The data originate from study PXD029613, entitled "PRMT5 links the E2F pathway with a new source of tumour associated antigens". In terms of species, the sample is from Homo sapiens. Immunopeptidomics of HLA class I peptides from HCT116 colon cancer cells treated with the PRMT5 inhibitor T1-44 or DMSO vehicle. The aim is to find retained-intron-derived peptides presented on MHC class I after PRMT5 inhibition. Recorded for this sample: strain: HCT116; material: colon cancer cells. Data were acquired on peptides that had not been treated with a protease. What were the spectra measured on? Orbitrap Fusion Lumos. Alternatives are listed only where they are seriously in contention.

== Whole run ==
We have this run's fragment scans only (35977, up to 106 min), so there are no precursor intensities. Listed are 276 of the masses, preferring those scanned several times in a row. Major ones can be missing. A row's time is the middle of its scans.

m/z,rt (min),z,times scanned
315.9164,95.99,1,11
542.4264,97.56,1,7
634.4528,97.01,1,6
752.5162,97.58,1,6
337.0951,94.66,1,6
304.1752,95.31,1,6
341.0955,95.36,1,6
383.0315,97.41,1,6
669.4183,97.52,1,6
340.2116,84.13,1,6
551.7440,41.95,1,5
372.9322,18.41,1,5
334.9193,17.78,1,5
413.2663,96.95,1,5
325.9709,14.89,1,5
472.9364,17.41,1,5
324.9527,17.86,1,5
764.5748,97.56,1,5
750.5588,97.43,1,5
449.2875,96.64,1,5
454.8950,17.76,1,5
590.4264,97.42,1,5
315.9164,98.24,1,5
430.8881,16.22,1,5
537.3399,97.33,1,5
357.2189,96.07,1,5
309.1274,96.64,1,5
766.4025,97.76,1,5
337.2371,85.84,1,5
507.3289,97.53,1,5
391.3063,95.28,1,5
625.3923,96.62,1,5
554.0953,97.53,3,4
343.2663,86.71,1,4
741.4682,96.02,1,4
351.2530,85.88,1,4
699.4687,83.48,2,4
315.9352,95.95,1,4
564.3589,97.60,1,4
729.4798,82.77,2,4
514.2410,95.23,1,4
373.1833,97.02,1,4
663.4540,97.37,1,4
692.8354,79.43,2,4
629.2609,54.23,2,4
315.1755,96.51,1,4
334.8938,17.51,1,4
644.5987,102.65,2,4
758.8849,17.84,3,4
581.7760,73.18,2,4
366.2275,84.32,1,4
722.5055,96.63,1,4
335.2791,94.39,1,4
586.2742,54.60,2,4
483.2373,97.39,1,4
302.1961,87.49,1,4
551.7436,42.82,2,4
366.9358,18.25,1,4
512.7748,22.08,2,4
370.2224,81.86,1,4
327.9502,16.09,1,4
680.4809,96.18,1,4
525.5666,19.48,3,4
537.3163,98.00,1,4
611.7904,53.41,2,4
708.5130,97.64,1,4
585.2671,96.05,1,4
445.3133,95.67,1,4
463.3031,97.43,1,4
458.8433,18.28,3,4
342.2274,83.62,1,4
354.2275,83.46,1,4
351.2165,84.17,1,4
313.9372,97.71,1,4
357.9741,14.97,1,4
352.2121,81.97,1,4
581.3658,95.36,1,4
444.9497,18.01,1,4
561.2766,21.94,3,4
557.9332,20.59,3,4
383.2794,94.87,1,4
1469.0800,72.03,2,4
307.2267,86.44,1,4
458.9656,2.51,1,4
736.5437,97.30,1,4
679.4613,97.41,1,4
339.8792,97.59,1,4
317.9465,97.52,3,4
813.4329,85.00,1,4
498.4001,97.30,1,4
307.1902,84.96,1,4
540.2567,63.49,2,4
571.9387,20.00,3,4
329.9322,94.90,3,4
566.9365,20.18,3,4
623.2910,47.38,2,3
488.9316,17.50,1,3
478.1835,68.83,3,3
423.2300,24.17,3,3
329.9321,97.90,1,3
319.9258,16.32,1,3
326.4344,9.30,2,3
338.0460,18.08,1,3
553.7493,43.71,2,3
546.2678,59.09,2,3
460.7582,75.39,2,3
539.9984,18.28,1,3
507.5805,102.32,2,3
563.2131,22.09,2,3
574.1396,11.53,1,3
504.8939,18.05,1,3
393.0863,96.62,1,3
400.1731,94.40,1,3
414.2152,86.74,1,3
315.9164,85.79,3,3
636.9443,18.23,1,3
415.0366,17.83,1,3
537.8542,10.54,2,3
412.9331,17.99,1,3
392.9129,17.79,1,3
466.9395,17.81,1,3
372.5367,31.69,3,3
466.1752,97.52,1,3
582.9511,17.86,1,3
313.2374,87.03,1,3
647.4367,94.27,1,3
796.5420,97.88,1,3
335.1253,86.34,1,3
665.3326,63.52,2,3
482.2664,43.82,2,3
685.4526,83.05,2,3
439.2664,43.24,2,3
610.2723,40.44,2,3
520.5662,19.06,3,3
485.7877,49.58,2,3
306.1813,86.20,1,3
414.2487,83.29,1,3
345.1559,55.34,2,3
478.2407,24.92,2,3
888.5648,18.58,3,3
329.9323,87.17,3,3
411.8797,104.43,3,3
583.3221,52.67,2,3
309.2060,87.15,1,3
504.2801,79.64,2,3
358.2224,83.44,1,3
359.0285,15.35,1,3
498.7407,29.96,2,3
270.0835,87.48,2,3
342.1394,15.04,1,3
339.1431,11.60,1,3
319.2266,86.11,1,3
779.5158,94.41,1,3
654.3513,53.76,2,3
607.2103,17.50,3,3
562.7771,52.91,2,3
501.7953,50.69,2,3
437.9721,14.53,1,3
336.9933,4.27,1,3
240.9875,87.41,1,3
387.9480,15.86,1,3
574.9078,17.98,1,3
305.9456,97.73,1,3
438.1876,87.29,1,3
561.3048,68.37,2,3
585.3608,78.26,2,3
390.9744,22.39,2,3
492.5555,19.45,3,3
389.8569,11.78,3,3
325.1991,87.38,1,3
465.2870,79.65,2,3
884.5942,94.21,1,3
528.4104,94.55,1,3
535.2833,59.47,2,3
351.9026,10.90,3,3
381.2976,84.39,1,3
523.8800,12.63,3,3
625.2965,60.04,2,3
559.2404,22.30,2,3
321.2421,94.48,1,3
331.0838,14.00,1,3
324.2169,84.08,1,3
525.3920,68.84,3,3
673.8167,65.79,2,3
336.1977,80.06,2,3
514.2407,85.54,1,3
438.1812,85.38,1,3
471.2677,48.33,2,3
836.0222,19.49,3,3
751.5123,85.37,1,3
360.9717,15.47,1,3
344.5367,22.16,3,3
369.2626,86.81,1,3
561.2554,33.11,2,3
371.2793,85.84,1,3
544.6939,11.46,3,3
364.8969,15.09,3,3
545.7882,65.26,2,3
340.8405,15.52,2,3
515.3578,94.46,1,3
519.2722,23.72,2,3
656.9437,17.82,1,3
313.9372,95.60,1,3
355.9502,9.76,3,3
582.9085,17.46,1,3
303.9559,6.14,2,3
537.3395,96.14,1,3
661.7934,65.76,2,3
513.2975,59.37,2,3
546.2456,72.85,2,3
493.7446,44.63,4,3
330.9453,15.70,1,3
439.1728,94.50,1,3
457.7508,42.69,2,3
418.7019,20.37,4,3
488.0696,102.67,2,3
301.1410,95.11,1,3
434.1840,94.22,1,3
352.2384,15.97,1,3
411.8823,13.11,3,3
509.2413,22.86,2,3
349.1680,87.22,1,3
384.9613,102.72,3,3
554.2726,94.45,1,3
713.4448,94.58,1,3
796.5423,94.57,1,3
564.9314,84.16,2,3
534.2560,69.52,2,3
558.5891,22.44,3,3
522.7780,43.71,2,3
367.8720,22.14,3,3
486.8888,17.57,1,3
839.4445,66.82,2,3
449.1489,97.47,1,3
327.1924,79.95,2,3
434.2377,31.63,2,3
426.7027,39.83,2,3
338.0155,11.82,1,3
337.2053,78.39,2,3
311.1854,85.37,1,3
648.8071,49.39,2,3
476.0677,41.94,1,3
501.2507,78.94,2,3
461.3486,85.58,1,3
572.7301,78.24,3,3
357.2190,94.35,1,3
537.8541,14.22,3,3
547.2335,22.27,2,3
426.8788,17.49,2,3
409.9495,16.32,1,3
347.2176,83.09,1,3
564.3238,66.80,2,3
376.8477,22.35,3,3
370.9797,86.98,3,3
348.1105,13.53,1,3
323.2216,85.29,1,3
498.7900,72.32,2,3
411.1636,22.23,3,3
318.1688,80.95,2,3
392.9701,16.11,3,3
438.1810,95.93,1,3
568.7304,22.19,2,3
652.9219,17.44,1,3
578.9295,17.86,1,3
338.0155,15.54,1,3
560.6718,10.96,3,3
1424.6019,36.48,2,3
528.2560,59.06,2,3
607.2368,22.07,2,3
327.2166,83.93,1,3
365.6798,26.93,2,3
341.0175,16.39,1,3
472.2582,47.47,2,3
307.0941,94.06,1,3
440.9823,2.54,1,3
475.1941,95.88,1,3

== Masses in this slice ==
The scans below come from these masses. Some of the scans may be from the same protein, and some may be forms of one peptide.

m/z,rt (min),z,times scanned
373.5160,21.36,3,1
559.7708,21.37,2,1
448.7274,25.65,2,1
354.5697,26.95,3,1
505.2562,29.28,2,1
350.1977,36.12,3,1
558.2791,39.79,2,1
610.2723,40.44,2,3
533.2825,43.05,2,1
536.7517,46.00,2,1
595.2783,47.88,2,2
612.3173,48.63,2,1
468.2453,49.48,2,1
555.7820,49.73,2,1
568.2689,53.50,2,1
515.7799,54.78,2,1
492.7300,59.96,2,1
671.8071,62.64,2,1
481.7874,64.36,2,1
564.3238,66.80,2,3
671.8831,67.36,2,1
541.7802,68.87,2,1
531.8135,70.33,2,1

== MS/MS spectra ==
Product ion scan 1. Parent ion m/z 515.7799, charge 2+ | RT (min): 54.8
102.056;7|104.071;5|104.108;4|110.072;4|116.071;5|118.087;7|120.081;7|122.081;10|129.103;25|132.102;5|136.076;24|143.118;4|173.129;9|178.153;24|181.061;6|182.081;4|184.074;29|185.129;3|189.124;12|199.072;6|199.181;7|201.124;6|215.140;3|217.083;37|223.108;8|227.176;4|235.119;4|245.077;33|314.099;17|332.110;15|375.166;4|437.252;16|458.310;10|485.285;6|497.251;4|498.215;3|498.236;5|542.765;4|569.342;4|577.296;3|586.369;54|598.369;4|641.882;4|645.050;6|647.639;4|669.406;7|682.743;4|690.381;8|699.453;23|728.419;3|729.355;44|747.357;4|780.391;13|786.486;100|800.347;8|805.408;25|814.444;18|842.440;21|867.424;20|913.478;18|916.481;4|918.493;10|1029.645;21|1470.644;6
Explained peaks:
  786.49 y7
  586.37 y5
  729.36 b6
  217.08 a2
  245.08 b2
  699.45 y6
  842.44 b7
  913.48 b8
  814.44 a7
  314.10 b3-H2O
  332.11 b3
  189.12 y2
  458.31 y4
  173.13 internal SI-CO
  118.09 y1
  102.06 imm E
  485.29 internal SIQR
  201.12 internal SI
  569.34 y5-NH3
  185.13 internal IA
Ranked matches:
- DESIQRIAV | firm, 99%
Protein: Protein zer-1 homolog (ZER1, Q7Z7L7)

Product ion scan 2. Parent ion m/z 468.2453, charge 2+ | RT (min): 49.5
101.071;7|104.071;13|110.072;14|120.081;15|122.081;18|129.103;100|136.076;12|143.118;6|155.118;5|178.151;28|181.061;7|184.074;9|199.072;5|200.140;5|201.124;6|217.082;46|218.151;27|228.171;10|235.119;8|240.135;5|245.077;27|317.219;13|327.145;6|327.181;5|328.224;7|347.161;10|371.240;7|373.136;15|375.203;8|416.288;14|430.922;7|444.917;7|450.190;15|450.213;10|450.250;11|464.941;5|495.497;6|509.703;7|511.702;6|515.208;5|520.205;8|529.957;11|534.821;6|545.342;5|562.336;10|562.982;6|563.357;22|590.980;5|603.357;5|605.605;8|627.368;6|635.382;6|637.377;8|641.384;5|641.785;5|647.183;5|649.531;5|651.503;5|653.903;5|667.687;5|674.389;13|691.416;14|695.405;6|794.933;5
Explained peaks:
  217.08 a2
  218.15 y2
  245.08 b2
  563.36 y5
  373.14 b3
  120.08 imm F
  691.42 y6
  416.29 y4
  674.39 y6-NH3
  317.22 y3
  375.20 internal QFV
  520.21 b4
  101.07 imm Q
  201.12 y2-NH3
  200.14 y2-H2O
Ranked matches:
- DEQFVVKA | firm, 99%
Protein: Zinc phosphodiesterase ELAC protein 1 (ELAC1, Q9H777)

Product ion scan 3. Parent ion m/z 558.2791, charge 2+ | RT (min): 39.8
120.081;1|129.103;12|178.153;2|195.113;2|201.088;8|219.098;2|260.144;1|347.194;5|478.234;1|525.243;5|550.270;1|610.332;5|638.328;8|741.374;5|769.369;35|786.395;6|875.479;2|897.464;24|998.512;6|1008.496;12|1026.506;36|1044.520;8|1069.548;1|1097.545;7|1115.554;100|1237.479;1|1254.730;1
Explained peaks:
  1115.55 prec
  1026.51 b8
  769.37 b6
  897.46 b7
  1008.50 b8-H2O
  201.09 y2-H2O
  638.33 b5
  998.51 a8
  525.24 b4
  610.33 a5
  741.37 a6
  347.19 y3
  875.48 y7
  219.10 y2
  260.14 internal MK
  478.23 y4
Ranked matches:
- [Gln->pyro-Glu]-QEQRIMKEA | firm, 99%
Protein: DDB1- and CUL4-associated factor 13 (DCAF13, Q9NV06)

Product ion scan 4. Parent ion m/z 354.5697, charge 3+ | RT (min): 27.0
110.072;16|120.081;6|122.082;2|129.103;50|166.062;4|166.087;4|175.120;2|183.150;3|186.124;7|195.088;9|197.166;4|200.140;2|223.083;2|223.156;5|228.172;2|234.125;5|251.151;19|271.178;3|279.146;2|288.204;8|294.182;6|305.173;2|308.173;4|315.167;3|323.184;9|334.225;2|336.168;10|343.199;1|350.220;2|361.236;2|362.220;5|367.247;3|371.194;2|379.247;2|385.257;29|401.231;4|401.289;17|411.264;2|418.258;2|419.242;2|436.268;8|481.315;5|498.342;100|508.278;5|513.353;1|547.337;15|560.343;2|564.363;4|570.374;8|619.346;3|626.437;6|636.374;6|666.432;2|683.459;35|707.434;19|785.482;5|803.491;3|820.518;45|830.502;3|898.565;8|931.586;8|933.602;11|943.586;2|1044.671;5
Explained peaks:
  498.34 y4
  820.52 y7
  683.46 y6
  251.15 internal LH
  401.29 y3
  110.07 imm H
  547.34 b5-NH3
  933.60 y8
  195.09 internal HG
  323.18 internal HGK
  436.27 b4
  288.20 y2
  186.12 internal GK
  626.44 y5
  362.22 b3-NH3
  223.16 internal LH-CO
  481.32 y4-NH3
  308.17 internal LHG
  564.36 b5
  367.25 internal PIR
  803.49 y7-NH3
  271.18 y2-NH3
  361.24 b3-H2O
  419.24 b4-NH3
  666.43 y6-NH3
  379.25 b3
  418.26 b4-H2O
Ranked matches:
- KLHGKPIRI | firm, 99%
Protein: Polypyrimidine tract-binding protein 1 (PTBP1, P26599)

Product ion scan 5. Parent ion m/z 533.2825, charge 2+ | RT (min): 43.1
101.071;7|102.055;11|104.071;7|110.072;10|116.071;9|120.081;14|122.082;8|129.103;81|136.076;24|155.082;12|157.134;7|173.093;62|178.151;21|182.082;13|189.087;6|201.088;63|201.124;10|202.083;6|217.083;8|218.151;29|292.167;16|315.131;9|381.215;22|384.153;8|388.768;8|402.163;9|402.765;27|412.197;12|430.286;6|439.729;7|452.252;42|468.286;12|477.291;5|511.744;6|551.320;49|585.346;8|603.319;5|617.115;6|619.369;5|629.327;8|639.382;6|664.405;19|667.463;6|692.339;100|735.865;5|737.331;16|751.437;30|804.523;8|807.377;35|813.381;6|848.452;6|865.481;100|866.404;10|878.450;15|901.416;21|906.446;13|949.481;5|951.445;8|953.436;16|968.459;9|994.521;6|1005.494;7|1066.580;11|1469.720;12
Explained peaks:
  865.48 y8
  201.09 b2
  173.09 a2
  551.32 y5
  452.25 y4
  751.44 y7
  218.15 y2
  136.08 imm Y
  381.22 y3
  664.41 y6
  292.17 internal YK
  102.06 imm E
  201.12 y2-NH3
  315.13 b3
  402.16 b4
  384.15 b4-H2O
  848.45 y8-NH3
  994.52 y9
  202.08 internal NS
Ranked matches:
- AENSLVAYKA | firm, 99%
Protein: 14-3-3 protein epsilon (YWHAE, P62258)

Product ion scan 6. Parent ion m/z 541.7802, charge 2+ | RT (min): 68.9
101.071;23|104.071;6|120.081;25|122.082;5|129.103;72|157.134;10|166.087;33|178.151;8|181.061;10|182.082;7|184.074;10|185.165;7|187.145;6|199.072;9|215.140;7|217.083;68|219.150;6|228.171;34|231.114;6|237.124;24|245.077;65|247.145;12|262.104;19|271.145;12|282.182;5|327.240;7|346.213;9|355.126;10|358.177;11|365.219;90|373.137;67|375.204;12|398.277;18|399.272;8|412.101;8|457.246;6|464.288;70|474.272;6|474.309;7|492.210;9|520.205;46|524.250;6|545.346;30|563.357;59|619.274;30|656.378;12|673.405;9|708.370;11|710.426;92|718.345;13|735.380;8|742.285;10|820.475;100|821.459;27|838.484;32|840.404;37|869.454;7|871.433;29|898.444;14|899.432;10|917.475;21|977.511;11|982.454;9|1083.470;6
Compared with scan 2, this peptide measures about 147.07 Da heavier. Shared peaks include scan 2's b2, b3 and b4. Moved by the same mass: scan 2's y2 to 365.22 (y3 here), y3 to 464.29 (y4 here), y4 to 563.36 (y5 here), y5 to 710.43 (y6 here), y6 to 838.48 (y7 here).
Explained peaks:
  710.43 y6
  365.22 y3
  464.29 y4
  217.08 a2
  373.14 b3
  245.08 b2
  563.36 y5
  520.21 b4
  228.17 internal VK
  166.09 y1
  838.48 y7
  619.27 b5
  821.46 y7-NH3
  120.08 imm F
  237.12 y2
  101.07 imm Q
  917.48 b8
  398.28 internal VVKA
  718.35 b6
  247.15 internal FV
  375.20 internal QFV
  355.13 b3-H2O
  492.21 a4
  346.21 internal FVV
  474.31 internal FVVK
  327.24 internal VVK
  474.27 internal QFVV
  219.15 internal FV-CO
  282.18 y5++
Ranked matches:
- DEQFVVKAF | firm, 99%
Protein: Zinc phosphodiesterase ELAC protein 1 (ELAC1, Q9H777)

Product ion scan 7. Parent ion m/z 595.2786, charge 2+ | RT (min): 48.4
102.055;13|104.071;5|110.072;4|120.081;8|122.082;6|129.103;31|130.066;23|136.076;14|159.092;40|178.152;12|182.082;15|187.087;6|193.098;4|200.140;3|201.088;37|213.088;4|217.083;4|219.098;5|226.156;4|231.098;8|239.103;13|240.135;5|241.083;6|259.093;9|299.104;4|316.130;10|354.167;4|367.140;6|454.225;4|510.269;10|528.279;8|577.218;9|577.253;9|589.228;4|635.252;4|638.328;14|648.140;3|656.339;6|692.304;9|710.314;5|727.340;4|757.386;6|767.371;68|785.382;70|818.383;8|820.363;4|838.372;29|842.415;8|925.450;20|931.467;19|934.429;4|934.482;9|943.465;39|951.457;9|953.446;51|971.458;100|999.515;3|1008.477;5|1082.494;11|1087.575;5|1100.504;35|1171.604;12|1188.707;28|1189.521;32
Explained peaks:
  971.46 b7
  785.38 b6
  767.37 b6-H2O
  953.45 b7-H2O
  159.09 imm W
  943.47 a7
  201.09 y2-H2O
  1100.50 b8
  931.47 y7
  638.33 b5-H2O
  102.06 a1
  1082.49 b8-H2O
  510.27 b4-H2O
  316.13 internal EW
  259.09 b2
  231.10 a2
  528.28 b4
  818.38 y6
  757.39 a6
  656.34 b5
  241.08 b2-H2O
  219.10 y2
  354.17 b3-H2O
Ranked matches:
- EELRQEWEA | firm, 99%
Protein: Protein FAM50A (FAM50A, Q14320) (or a close relative)

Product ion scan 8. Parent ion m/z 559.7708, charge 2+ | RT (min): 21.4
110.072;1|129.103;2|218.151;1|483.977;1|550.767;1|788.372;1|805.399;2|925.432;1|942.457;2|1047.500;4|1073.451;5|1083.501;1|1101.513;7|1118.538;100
Explained peaks:
  1118.54 prec
  942.46 b7
  805.40 b6
  110.07 imm H
  788.37 b6-NH3
  550.77 prec-H2O++
  925.43 b7-NH3
Ranked matches:
- RERAYEHSA | good, 90%
Protein: Msx2-interacting protein (SPEN, Q96T58)

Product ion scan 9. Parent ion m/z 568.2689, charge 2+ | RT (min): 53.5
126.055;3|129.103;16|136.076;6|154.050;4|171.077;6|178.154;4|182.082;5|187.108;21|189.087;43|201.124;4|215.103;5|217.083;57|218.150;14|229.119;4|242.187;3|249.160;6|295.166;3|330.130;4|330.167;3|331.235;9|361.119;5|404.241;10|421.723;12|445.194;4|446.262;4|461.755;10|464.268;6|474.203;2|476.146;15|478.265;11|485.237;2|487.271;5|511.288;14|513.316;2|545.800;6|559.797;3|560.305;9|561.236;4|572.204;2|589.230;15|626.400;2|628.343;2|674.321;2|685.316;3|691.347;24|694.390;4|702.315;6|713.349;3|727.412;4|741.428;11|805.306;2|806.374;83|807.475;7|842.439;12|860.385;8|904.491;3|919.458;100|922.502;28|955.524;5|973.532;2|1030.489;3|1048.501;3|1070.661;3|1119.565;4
Explained peaks:
  919.46 y8
  806.37 y7
  217.08 b2
  189.09 a2
  691.35 y6
  476.15 internal DMND
  218.15 y2
  560.31 y5
  331.24 y3
  361.12 internal DMN
  446.26 y4
  229.12 internal ID
  445.19 b4
  201.12 y2-NH3
  1048.50 y9
  1030.49 y9-H2O
  330.17 b3
  242.19 internal IK
  674.32 y6-NH3
  805.31 b7
  474.20 internal IDMN
Ranked matches:
- SEIDMNDIKA | firm, 99%
Protein: Annexin A1 (ANXA1, P04083)
Probable second peptide in the scan: DVDIRKDLY/2 at m/z 568.80, with y1 182.08, b2 215.10, y2 295.17, b3 330.13, y5 694.39, b6 727.41, y6 807.48, b7 842.44, y7 922.50, b8 955.52

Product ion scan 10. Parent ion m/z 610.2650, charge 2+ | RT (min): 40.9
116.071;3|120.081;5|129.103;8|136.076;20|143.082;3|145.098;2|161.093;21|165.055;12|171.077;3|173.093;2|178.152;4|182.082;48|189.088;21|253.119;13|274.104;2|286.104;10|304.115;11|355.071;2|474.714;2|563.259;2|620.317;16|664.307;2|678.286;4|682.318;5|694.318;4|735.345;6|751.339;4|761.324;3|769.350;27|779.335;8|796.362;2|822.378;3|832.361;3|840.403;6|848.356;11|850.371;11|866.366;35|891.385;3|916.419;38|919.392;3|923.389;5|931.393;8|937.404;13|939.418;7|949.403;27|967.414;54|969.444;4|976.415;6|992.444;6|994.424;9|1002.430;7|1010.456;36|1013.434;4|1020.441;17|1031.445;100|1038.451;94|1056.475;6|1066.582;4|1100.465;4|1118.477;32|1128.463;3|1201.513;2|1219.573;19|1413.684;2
Explained peaks:
  1031.45 y9
  1038.45 b10
  967.41 b9
  182.08 y1
  916.42 y8
  1010.46 a10
  866.37 b8
  1118.48 y10
  949.40 b9-H2O
  769.35 y7
  161.09 a2
  189.09 b2
  136.08 imm Y
  1020.44 b10-H2O
  253.12 y2
  848.36 b8-H2O
  304.12 b3
  286.10 b3-H2O
  939.42 a9
  120.08 imm F
  682.32 y6
  694.32 b6
  1100.47 y10-H2O
  1013.43 y9-H2O
  751.34 b7
  171.08 b2-H2O
  173.09 internal TA
  664.31 y6-H2O
  145.10 internal TA-CO
  274.10 internal GDT
Ranked matches:
- TSDFSRGDTAY | firm, 99%
Protein: Trimethyllysine dioxygenase, mitochondrial (TMLHE, Q9NVH6)
Probable second peptide in the scan: YSEGYPGQRY/2 at m/z 610.27, with y5 620.32, y7 840.40, y8 969.44, y9 1056.48

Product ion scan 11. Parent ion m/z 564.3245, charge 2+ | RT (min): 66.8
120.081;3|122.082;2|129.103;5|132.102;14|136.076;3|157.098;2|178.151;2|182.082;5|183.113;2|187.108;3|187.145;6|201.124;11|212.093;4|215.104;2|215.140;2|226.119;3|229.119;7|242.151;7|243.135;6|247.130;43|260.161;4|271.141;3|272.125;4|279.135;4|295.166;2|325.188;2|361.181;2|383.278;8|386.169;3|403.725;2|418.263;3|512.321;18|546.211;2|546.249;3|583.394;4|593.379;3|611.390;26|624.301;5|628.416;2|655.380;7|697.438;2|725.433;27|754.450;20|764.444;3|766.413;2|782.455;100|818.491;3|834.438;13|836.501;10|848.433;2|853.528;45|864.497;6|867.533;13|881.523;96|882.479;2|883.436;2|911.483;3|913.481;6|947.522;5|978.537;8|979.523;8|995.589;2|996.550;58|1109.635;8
Explained peaks:
  782.46 b7
  881.52 b8
  996.55 b9
  853.53 a8
  247.13 y2
  725.43 b6
  611.39 b5
  512.32 b4
  132.10 y1
  978.54 b9-H2O
  383.28 b3
  979.52 b9-NH3
  229.12 y2-H2O
  864.50 b8-NH3
  243.14 internal IE
  129.10 internal GV-CO
  272.13 internal GVD
  583.39 a5
  386.17 internal NGVD
  187.11 internal VD-CO
  593.38 b5-H2O
  271.14 internal VNG
  764.44 b7-H2O
  215.14 internal IE-CO
  215.10 internal VD
  157.10 internal GV
  697.44 a6
Ranked matches:
- RLIEVNGVDL | firm, 99%
Protein: Partitioning defective 3 homolog (PARD3, Q8TEW0)
Probable second peptide in the scan: KLIDGQVIQL/2 at m/z 563.85, with y2 260.16, b6 655.38, b7 754.45, b8 867.53, b9 995.59

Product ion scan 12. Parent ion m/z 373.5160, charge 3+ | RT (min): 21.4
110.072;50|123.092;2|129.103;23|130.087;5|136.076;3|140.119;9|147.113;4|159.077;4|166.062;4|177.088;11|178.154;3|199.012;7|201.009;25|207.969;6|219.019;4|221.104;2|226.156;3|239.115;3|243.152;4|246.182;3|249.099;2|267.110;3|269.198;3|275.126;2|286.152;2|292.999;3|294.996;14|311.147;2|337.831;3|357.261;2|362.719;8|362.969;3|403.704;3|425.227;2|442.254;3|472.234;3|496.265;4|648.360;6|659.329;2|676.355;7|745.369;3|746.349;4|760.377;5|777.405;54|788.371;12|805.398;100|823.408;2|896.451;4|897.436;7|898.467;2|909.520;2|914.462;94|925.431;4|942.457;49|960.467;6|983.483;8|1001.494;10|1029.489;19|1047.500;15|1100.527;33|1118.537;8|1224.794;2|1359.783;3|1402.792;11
Explained peaks:
  805.40 b6
  914.46 a7
  777.41 a6
  110.07 imm H
  942.46 b7
  1029.49 b8
  788.37 b6-NH3
  177.09 y2
  1001.49 a8
  1118.54 prec
  676.36 b5
  648.36 a5
  925.43 b7-NH3
  159.08 y2-H2O
  496.27 b4-NH3
  136.08 imm Y
  442.25 b3
  286.15 b2
  659.33 b5-NH3
  425.23 b3-NH3
Ranked matches:
- RERAYEHSA | firm, 99%
Protein: Msx2-interacting protein (SPEN, Q96T58)

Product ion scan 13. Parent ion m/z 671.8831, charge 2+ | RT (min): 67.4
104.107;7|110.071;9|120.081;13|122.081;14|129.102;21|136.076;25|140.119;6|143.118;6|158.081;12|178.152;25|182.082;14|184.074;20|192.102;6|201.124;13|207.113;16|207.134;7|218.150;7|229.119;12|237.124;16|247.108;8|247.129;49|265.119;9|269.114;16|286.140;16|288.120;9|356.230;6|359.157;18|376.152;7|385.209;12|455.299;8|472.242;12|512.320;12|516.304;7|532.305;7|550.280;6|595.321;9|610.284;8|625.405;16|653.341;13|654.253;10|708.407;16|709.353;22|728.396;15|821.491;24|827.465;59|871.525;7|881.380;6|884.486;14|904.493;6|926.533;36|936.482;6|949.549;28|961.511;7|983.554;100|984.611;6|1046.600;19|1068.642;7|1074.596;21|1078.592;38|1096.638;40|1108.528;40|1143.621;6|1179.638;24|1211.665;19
Explained peaks:
  983.55 b11
  827.47 b9
  247.13 y2
  1096.64 b12
  926.53 b10
  1211.67 b13
  359.16 b4
  286.14 internal GID
  728.40 b8
  229.12 y2-H2O
  472.24 b5
  385.21 internal VGID
  288.12 b3
  1068.64 a12
  516.30 y5
  871.53 y9
  356.23 internal KGAV
  984.61 y10
Ranked matches:
- ASEAIKGAVVGIDL | firm, 99%
Protein: Stress-70 protein, mitochondrial (HSPA9, P38646)

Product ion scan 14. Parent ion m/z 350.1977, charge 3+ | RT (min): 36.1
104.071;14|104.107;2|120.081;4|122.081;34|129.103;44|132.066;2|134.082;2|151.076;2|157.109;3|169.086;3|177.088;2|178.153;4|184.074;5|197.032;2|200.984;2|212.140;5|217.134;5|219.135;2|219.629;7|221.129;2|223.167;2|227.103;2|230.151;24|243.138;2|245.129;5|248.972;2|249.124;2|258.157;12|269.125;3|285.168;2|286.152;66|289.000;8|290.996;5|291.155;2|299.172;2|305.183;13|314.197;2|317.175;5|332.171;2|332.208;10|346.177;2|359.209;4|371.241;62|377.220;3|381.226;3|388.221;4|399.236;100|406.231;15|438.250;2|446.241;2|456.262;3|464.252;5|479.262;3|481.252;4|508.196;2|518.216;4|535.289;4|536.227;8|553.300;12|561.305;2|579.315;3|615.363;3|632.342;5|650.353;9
Explained peaks:
  399.24 b3
  286.15 b2
  371.24 a3
  230.15 internal TK
  406.23 y4
  305.18 y3
  258.16 a2
  553.30 y5
  650.35 y6
  464.25 internal FTKS
  212.14 internal TK-H2O
  632.34 y6-H2O
  217.13 internal PF-CO
  245.13 internal PF
  120.08 imm F
  535.29 y5-H2O
  359.21 internal FTK-H2O
  388.22 y4-H2O
  269.13 b2-NH3
  377.22 internal FTK
  381.23 b3-H2O
  479.26 b4-NH3
  346.18 internal PFT
  249.12 internal FT
  561.31 internal PFTKS
  177.09 y2
  221.13 internal FT-CO
Ranked matches:
- RELPFTKSA | firm, 99%
Protein: YTH domain-containing protein 1 (YTHDC1, Q96MU7)

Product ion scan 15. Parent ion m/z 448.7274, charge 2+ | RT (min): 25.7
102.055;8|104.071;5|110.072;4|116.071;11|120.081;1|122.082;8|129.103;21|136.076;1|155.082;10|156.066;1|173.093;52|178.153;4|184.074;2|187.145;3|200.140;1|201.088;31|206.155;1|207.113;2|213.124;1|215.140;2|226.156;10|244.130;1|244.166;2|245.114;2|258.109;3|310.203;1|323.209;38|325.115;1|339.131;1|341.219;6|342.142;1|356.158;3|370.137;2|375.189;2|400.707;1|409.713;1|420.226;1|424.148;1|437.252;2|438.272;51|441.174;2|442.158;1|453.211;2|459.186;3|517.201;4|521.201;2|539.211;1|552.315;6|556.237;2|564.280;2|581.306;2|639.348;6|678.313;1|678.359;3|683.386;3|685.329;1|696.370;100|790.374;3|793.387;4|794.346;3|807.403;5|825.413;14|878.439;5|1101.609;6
Explained peaks:
  696.37 y7
  173.09 a2
  438.27 y4
  323.21 y3-H2O
  201.09 b2
  825.41 y8
  116.07 y1
  226.16 y2-H2O
  102.06 imm E
  552.32 y5
  341.22 y3
  639.35 y6
  807.40 y8-H2O
  258.11 b3
  356.16 internal GSNP
  678.36 y7-H2O
  459.19 b5
  244.17 y2
  441.17 b5-H2O
  437.25 internal NPPK
  556.24 b6
  442.16 b5-NH3
  539.21 b6-NH3
Ranked matches:
- AEGSNPPKP | firm, 99%
Protein: Retinoblastoma-associated protein (RB1, P06400)

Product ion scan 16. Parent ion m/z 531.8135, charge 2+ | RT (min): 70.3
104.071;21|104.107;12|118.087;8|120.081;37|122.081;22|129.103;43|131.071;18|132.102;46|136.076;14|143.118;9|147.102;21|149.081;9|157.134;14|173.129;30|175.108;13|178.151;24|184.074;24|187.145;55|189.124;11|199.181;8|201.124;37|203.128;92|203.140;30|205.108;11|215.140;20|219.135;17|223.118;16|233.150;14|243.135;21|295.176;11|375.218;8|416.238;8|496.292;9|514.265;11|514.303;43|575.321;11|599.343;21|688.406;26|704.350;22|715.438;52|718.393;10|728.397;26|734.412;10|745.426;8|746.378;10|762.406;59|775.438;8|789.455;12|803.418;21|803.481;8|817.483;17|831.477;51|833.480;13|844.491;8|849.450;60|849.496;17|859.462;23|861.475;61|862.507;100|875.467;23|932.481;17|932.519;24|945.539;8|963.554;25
Explained peaks:
  862.51 y7
  715.44 y6
  132.10 y1
  201.12 b2
  120.08 imm F
  173.13 a2
  688.41 b6
  932.52 y8-NH3
  575.32 b5
  844.49 y7-H2O
Ranked matches:
- ISFNILDKL | good, 90%
Protein: Protein unc-79 homolog (UNC79, Q9P2D8)

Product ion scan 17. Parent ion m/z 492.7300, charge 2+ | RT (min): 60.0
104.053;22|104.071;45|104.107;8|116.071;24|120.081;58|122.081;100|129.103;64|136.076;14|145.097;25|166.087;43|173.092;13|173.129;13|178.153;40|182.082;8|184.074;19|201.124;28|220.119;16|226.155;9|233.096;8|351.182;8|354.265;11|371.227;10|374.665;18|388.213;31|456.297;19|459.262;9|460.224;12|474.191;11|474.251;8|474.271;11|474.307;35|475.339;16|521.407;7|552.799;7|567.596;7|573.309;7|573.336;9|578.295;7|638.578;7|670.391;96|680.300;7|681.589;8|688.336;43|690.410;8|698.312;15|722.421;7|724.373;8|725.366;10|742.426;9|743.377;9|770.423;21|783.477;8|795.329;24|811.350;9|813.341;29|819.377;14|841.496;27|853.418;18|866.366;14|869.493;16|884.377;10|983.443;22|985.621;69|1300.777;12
Explained peaks:
  120.08 imm F
  688.34 b6
  166.09 y1
  104.05 imm M
  853.42 y7
  819.38 b7
  460.22 b4
  233.10 a2
  724.37 y6
  573.31 b5
Ranked matches:
- MEKAIDMF | firm, 99%
Protein: Mitochondrial import receptor subunit TOM70 (TOMM70, O94826)

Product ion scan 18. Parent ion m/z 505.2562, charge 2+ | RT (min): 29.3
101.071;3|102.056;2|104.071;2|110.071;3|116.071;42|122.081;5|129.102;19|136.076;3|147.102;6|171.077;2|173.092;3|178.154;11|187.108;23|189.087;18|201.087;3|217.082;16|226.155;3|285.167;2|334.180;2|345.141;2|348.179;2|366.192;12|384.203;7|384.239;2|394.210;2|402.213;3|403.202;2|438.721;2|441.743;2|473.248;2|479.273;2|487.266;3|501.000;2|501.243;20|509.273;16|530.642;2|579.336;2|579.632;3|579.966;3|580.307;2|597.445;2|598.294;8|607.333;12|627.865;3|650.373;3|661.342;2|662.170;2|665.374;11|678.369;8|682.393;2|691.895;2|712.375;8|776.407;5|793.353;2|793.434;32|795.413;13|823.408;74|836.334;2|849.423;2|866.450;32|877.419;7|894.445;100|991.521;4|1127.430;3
Explained peaks:
  894.45 b8
  823.41 b7
  116.07 y1
  793.43 y7
  866.45 a8
  187.11 y2
  501.24 b4
  189.09 a2
  217.08 b2
  509.27 y5
  795.41 a7
  665.37 y6
  598.29 b5
  877.42 b8-NH3
  776.41 y7-NH3
  101.07 imm Q
  403.20 b7-H2O++
  479.27 internal QRPP
  348.18 b6++
  102.06 imm E
  345.14 b3
  285.17 internal QR
  473.25 a4
  438.72 b8-H2O++
  394.21 y4-H2O
Ranked matches:
- SEQRPPQAP | firm, 99%
Protein: NHS-like protein 3 (NHSL3, Q9P206)

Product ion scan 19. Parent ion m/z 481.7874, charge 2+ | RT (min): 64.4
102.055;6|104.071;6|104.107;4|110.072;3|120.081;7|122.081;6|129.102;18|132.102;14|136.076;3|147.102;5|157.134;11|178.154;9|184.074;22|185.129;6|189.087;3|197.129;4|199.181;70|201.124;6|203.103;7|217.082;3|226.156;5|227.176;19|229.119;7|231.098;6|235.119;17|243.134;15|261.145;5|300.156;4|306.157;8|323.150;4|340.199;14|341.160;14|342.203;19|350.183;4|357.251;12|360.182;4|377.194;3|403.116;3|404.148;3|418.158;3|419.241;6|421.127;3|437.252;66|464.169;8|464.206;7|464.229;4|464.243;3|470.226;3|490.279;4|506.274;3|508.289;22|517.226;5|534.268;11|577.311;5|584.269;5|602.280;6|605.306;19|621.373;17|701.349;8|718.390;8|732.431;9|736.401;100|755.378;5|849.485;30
Explained peaks:
  736.40 y7
  199.18 a2
  437.25 y4
  849.49 y8
  508.29 y5
  342.20 b3
  227.18 b2
  235.12 internal PH
  621.37 y6
  340.20 y3
  132.10 y1
  718.39 y7-H2O
  306.16 internal APH
  229.12 internal LD
  185.13 y2-H2O
  201.12 internal LD-CO
  419.24 y4-H2O
  300.16 internal DIA
  377.19 internal APHA
  110.07 imm H
Ranked matches:
- LLDIAPHAI | firm, 99%
Protein: Disks large homolog 5 (DLG5, Q8TDM6)

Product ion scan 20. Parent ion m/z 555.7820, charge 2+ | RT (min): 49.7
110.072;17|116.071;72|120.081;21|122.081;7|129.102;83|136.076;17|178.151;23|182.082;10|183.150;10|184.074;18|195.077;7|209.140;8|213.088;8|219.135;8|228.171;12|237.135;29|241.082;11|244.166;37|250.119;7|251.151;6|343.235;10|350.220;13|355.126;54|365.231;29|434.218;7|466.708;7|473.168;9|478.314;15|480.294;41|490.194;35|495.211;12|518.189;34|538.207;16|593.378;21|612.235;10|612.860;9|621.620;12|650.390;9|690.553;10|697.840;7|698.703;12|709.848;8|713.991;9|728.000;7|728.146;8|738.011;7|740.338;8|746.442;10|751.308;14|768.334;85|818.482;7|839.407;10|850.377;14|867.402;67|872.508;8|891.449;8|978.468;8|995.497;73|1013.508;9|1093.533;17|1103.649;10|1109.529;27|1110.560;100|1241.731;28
Explained peaks:
  1110.56 prec
  768.33 b6
  995.50 b8
  116.07 y1
  867.40 b7
  355.13 b3
  480.29 y4
  244.17 y2
  490.19 a4
  518.19 b4
  365.23 internal HVK
  237.14 internal HV
  593.38 y5
  110.07 imm H
  136.08 imm Y
  478.31 internal IHVK
  850.38 b7-NH3
  751.31 b6-NH3
  350.22 internal IHV
  228.17 internal VK
  241.08 b2
  343.24 y3
  839.41 a7
  213.09 a2
  740.34 a6
  209.14 internal HV-CO
  978.47 b8-NH3
  251.15 internal IH
Ranked matches:
- [Gln->pyro-Glu]-QENYIHVKP | firm, 99%
Protein: Replication factor C subunit 1 (RFC1, P35251)

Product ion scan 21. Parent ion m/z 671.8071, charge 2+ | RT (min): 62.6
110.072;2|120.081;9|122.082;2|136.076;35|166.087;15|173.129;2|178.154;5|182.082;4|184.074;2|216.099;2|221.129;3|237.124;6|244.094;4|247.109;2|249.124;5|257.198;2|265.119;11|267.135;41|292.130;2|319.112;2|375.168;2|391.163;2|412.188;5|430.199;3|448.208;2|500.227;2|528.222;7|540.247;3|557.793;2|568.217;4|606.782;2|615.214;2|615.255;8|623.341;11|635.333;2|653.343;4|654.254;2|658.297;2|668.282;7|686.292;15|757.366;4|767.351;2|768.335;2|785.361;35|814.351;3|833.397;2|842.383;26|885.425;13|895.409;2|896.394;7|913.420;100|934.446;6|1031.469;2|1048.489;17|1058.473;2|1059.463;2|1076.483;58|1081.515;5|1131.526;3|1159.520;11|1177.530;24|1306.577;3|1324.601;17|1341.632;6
Explained peaks:
  913.42 b9
  1076.48 b10
  267.14 y2
  785.36 b7
  136.08 imm Y
  842.38 b8
  1177.53 b11
  1048.49 a10
  166.09 y1
  686.29 b6
  885.43 a9
  1159.52 b11-H2O
  265.12 internal YT
  120.08 imm F
  615.26 b5
  668.28 b6-H2O
  528.22 b4
  896.39 b9-NH3
  934.45 y9-H2O
  237.12 internal YT-CO
  412.19 y3-H2O
  249.12 y2-H2O
  1081.52 y10-H2O
  244.09 b2
  757.37 a7
  430.20 y3
  540.25 y5-H2O
  216.10 a2
  895.41 b9-H2O
  767.35 b7-H2O
  658.30 a6
  247.11 internal YT-H2O
  1058.47 b10-H2O
  292.13 internal GAY
  1059.46 b10-NH3
  391.16 b3
  448.21 b9-H2O++
  768.34 b7-NH3
  500.23 a4
  110.07 imm H
Ranked matches:
- NEFHSAVGAYTF | firm, 99%
Protein: Pleckstrin homology domain-containing family G member 5 (PLEKHG5, O94827)

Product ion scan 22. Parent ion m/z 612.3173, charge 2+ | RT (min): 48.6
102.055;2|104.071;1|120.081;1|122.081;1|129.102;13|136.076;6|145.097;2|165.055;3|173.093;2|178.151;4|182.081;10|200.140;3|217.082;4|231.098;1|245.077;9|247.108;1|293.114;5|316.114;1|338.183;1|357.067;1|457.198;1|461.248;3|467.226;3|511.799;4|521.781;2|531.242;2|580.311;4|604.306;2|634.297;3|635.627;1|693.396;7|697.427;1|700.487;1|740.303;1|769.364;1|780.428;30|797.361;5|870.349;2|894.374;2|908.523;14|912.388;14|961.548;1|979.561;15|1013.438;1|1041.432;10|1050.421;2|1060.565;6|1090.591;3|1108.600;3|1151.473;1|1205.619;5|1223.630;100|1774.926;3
Explained peaks:
  1223.63 prec
  780.43 y6
  979.56 y8
  908.52 y7
  182.08 y1
  245.08 b2
  693.40 y5
  136.08 imm Y
  217.08 a2
  580.31 y4
  1108.60 y9
  1090.59 y9-H2O
  467.23 y3
  521.78 b9++
  531.24 b5
  102.06 imm E
  338.18 y2
  316.11 b3
  961.55 y8-H2O
Ranked matches:
- DEAKSLIERY | firm, 99%
Protein: Replication factor C subunit 1 (RFC1, P35251)

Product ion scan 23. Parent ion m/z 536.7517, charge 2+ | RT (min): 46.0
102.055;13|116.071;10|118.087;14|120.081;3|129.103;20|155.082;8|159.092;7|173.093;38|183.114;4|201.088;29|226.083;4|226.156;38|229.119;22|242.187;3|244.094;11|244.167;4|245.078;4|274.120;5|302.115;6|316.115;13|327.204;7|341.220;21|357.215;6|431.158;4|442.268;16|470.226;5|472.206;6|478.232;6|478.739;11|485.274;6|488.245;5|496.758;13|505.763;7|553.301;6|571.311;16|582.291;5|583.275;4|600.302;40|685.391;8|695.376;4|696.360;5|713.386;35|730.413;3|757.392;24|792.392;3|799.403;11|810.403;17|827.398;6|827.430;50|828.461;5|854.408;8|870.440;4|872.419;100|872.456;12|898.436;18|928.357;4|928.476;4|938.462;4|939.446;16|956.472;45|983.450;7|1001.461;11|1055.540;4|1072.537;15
Explained peaks:
  872.42 y7
  173.09 a2
  226.16 y2-H2O
  201.09 b2
  757.39 y6
  341.22 y3
  442.27 y4
  571.31 y5
  102.06 imm E
  316.12 b3
  1001.46 y8
  116.07 y1
  854.41 y7-H2O
  327.20 internal TPK
  983.45 y8-H2O
  159.09 imm W
  553.30 y5-H2O
  244.17 y2
  431.16 internal EDW
Ranked matches:
- AEDWETPKP | firm, 99%
Protein: Meiosis initiator protein (MEIOSIN, C9JSJ3)
Probable second peptide in the scan: KLDQDLNEV/2 at m/z 537.28, with y1 118.09, b2 242.19, b3 357.22, b4 485.27, b5 600.30, b6 713.39, b7 827.43, b8 956.47

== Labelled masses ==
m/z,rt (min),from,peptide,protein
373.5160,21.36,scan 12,RERAYEHSA,SPEN
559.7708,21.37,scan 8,RERAYEHSA,SPEN
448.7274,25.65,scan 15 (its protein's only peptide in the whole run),AEGSNPPKP,RB1 (rests on one peptide)
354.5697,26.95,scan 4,KLHGKPIRI,PTBP1
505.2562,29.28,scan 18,SEQRPPQAP,NHSL3
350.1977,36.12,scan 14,RELPFTKSA,YTHDC1
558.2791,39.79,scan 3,[Gln->pyro-Glu]-QEQRIMKEA,DCAF13
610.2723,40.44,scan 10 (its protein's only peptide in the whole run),TSDFSRGDTAY,TMLHE (rests on one peptide)
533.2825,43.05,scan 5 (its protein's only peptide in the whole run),AENSLVAYKA,YWHAE (rests on one peptide)
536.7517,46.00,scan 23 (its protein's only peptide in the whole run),AEDWETPKP,MEIOSIN (rests on one peptide)
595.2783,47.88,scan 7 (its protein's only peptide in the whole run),EELRQEWEA,FAM50A (or a close relative) (rests on one peptide)
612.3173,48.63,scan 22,DEAKSLIERY,RFC1
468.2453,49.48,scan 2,DEQFVVKA,ELAC1
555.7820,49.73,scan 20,[Gln->pyro-Glu]-QENYIHVKP,RFC1
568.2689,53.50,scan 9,SEIDMNDIKA,ANXA1
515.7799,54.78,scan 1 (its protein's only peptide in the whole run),DESIQRIAV,ZER1 (rests on one peptide)
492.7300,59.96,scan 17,MEKAIDMF,TOMM70
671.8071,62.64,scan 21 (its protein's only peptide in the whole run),NEFHSAVGAYTF,PLEKHG5 (rests on one peptide)
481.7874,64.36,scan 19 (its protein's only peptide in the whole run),LLDIAPHAI,DLG5 (rests on one peptide)
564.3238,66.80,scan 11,RLIEVNGVDL,PARD3
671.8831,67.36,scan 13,ASEAIKGAVVGIDL,HSPA9
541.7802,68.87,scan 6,DEQFVVKAF,ELAC1
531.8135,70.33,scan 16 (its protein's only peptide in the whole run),ISFNILDKL,UNC79 (rests on one peptide)

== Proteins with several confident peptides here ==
- Scans 2 and 6: 2 peptides of Zinc phosphodiesterase ELAC protein 1 (ELAC1, Q9H777). These scans cover residues 170-178 of its 363 residues.
- Scans 20 and 22: 2 peptides of Replication factor C subunit 1 (RFC1, P35251). These scans cover residues 424-433 and 886-894 of its 1148 residues.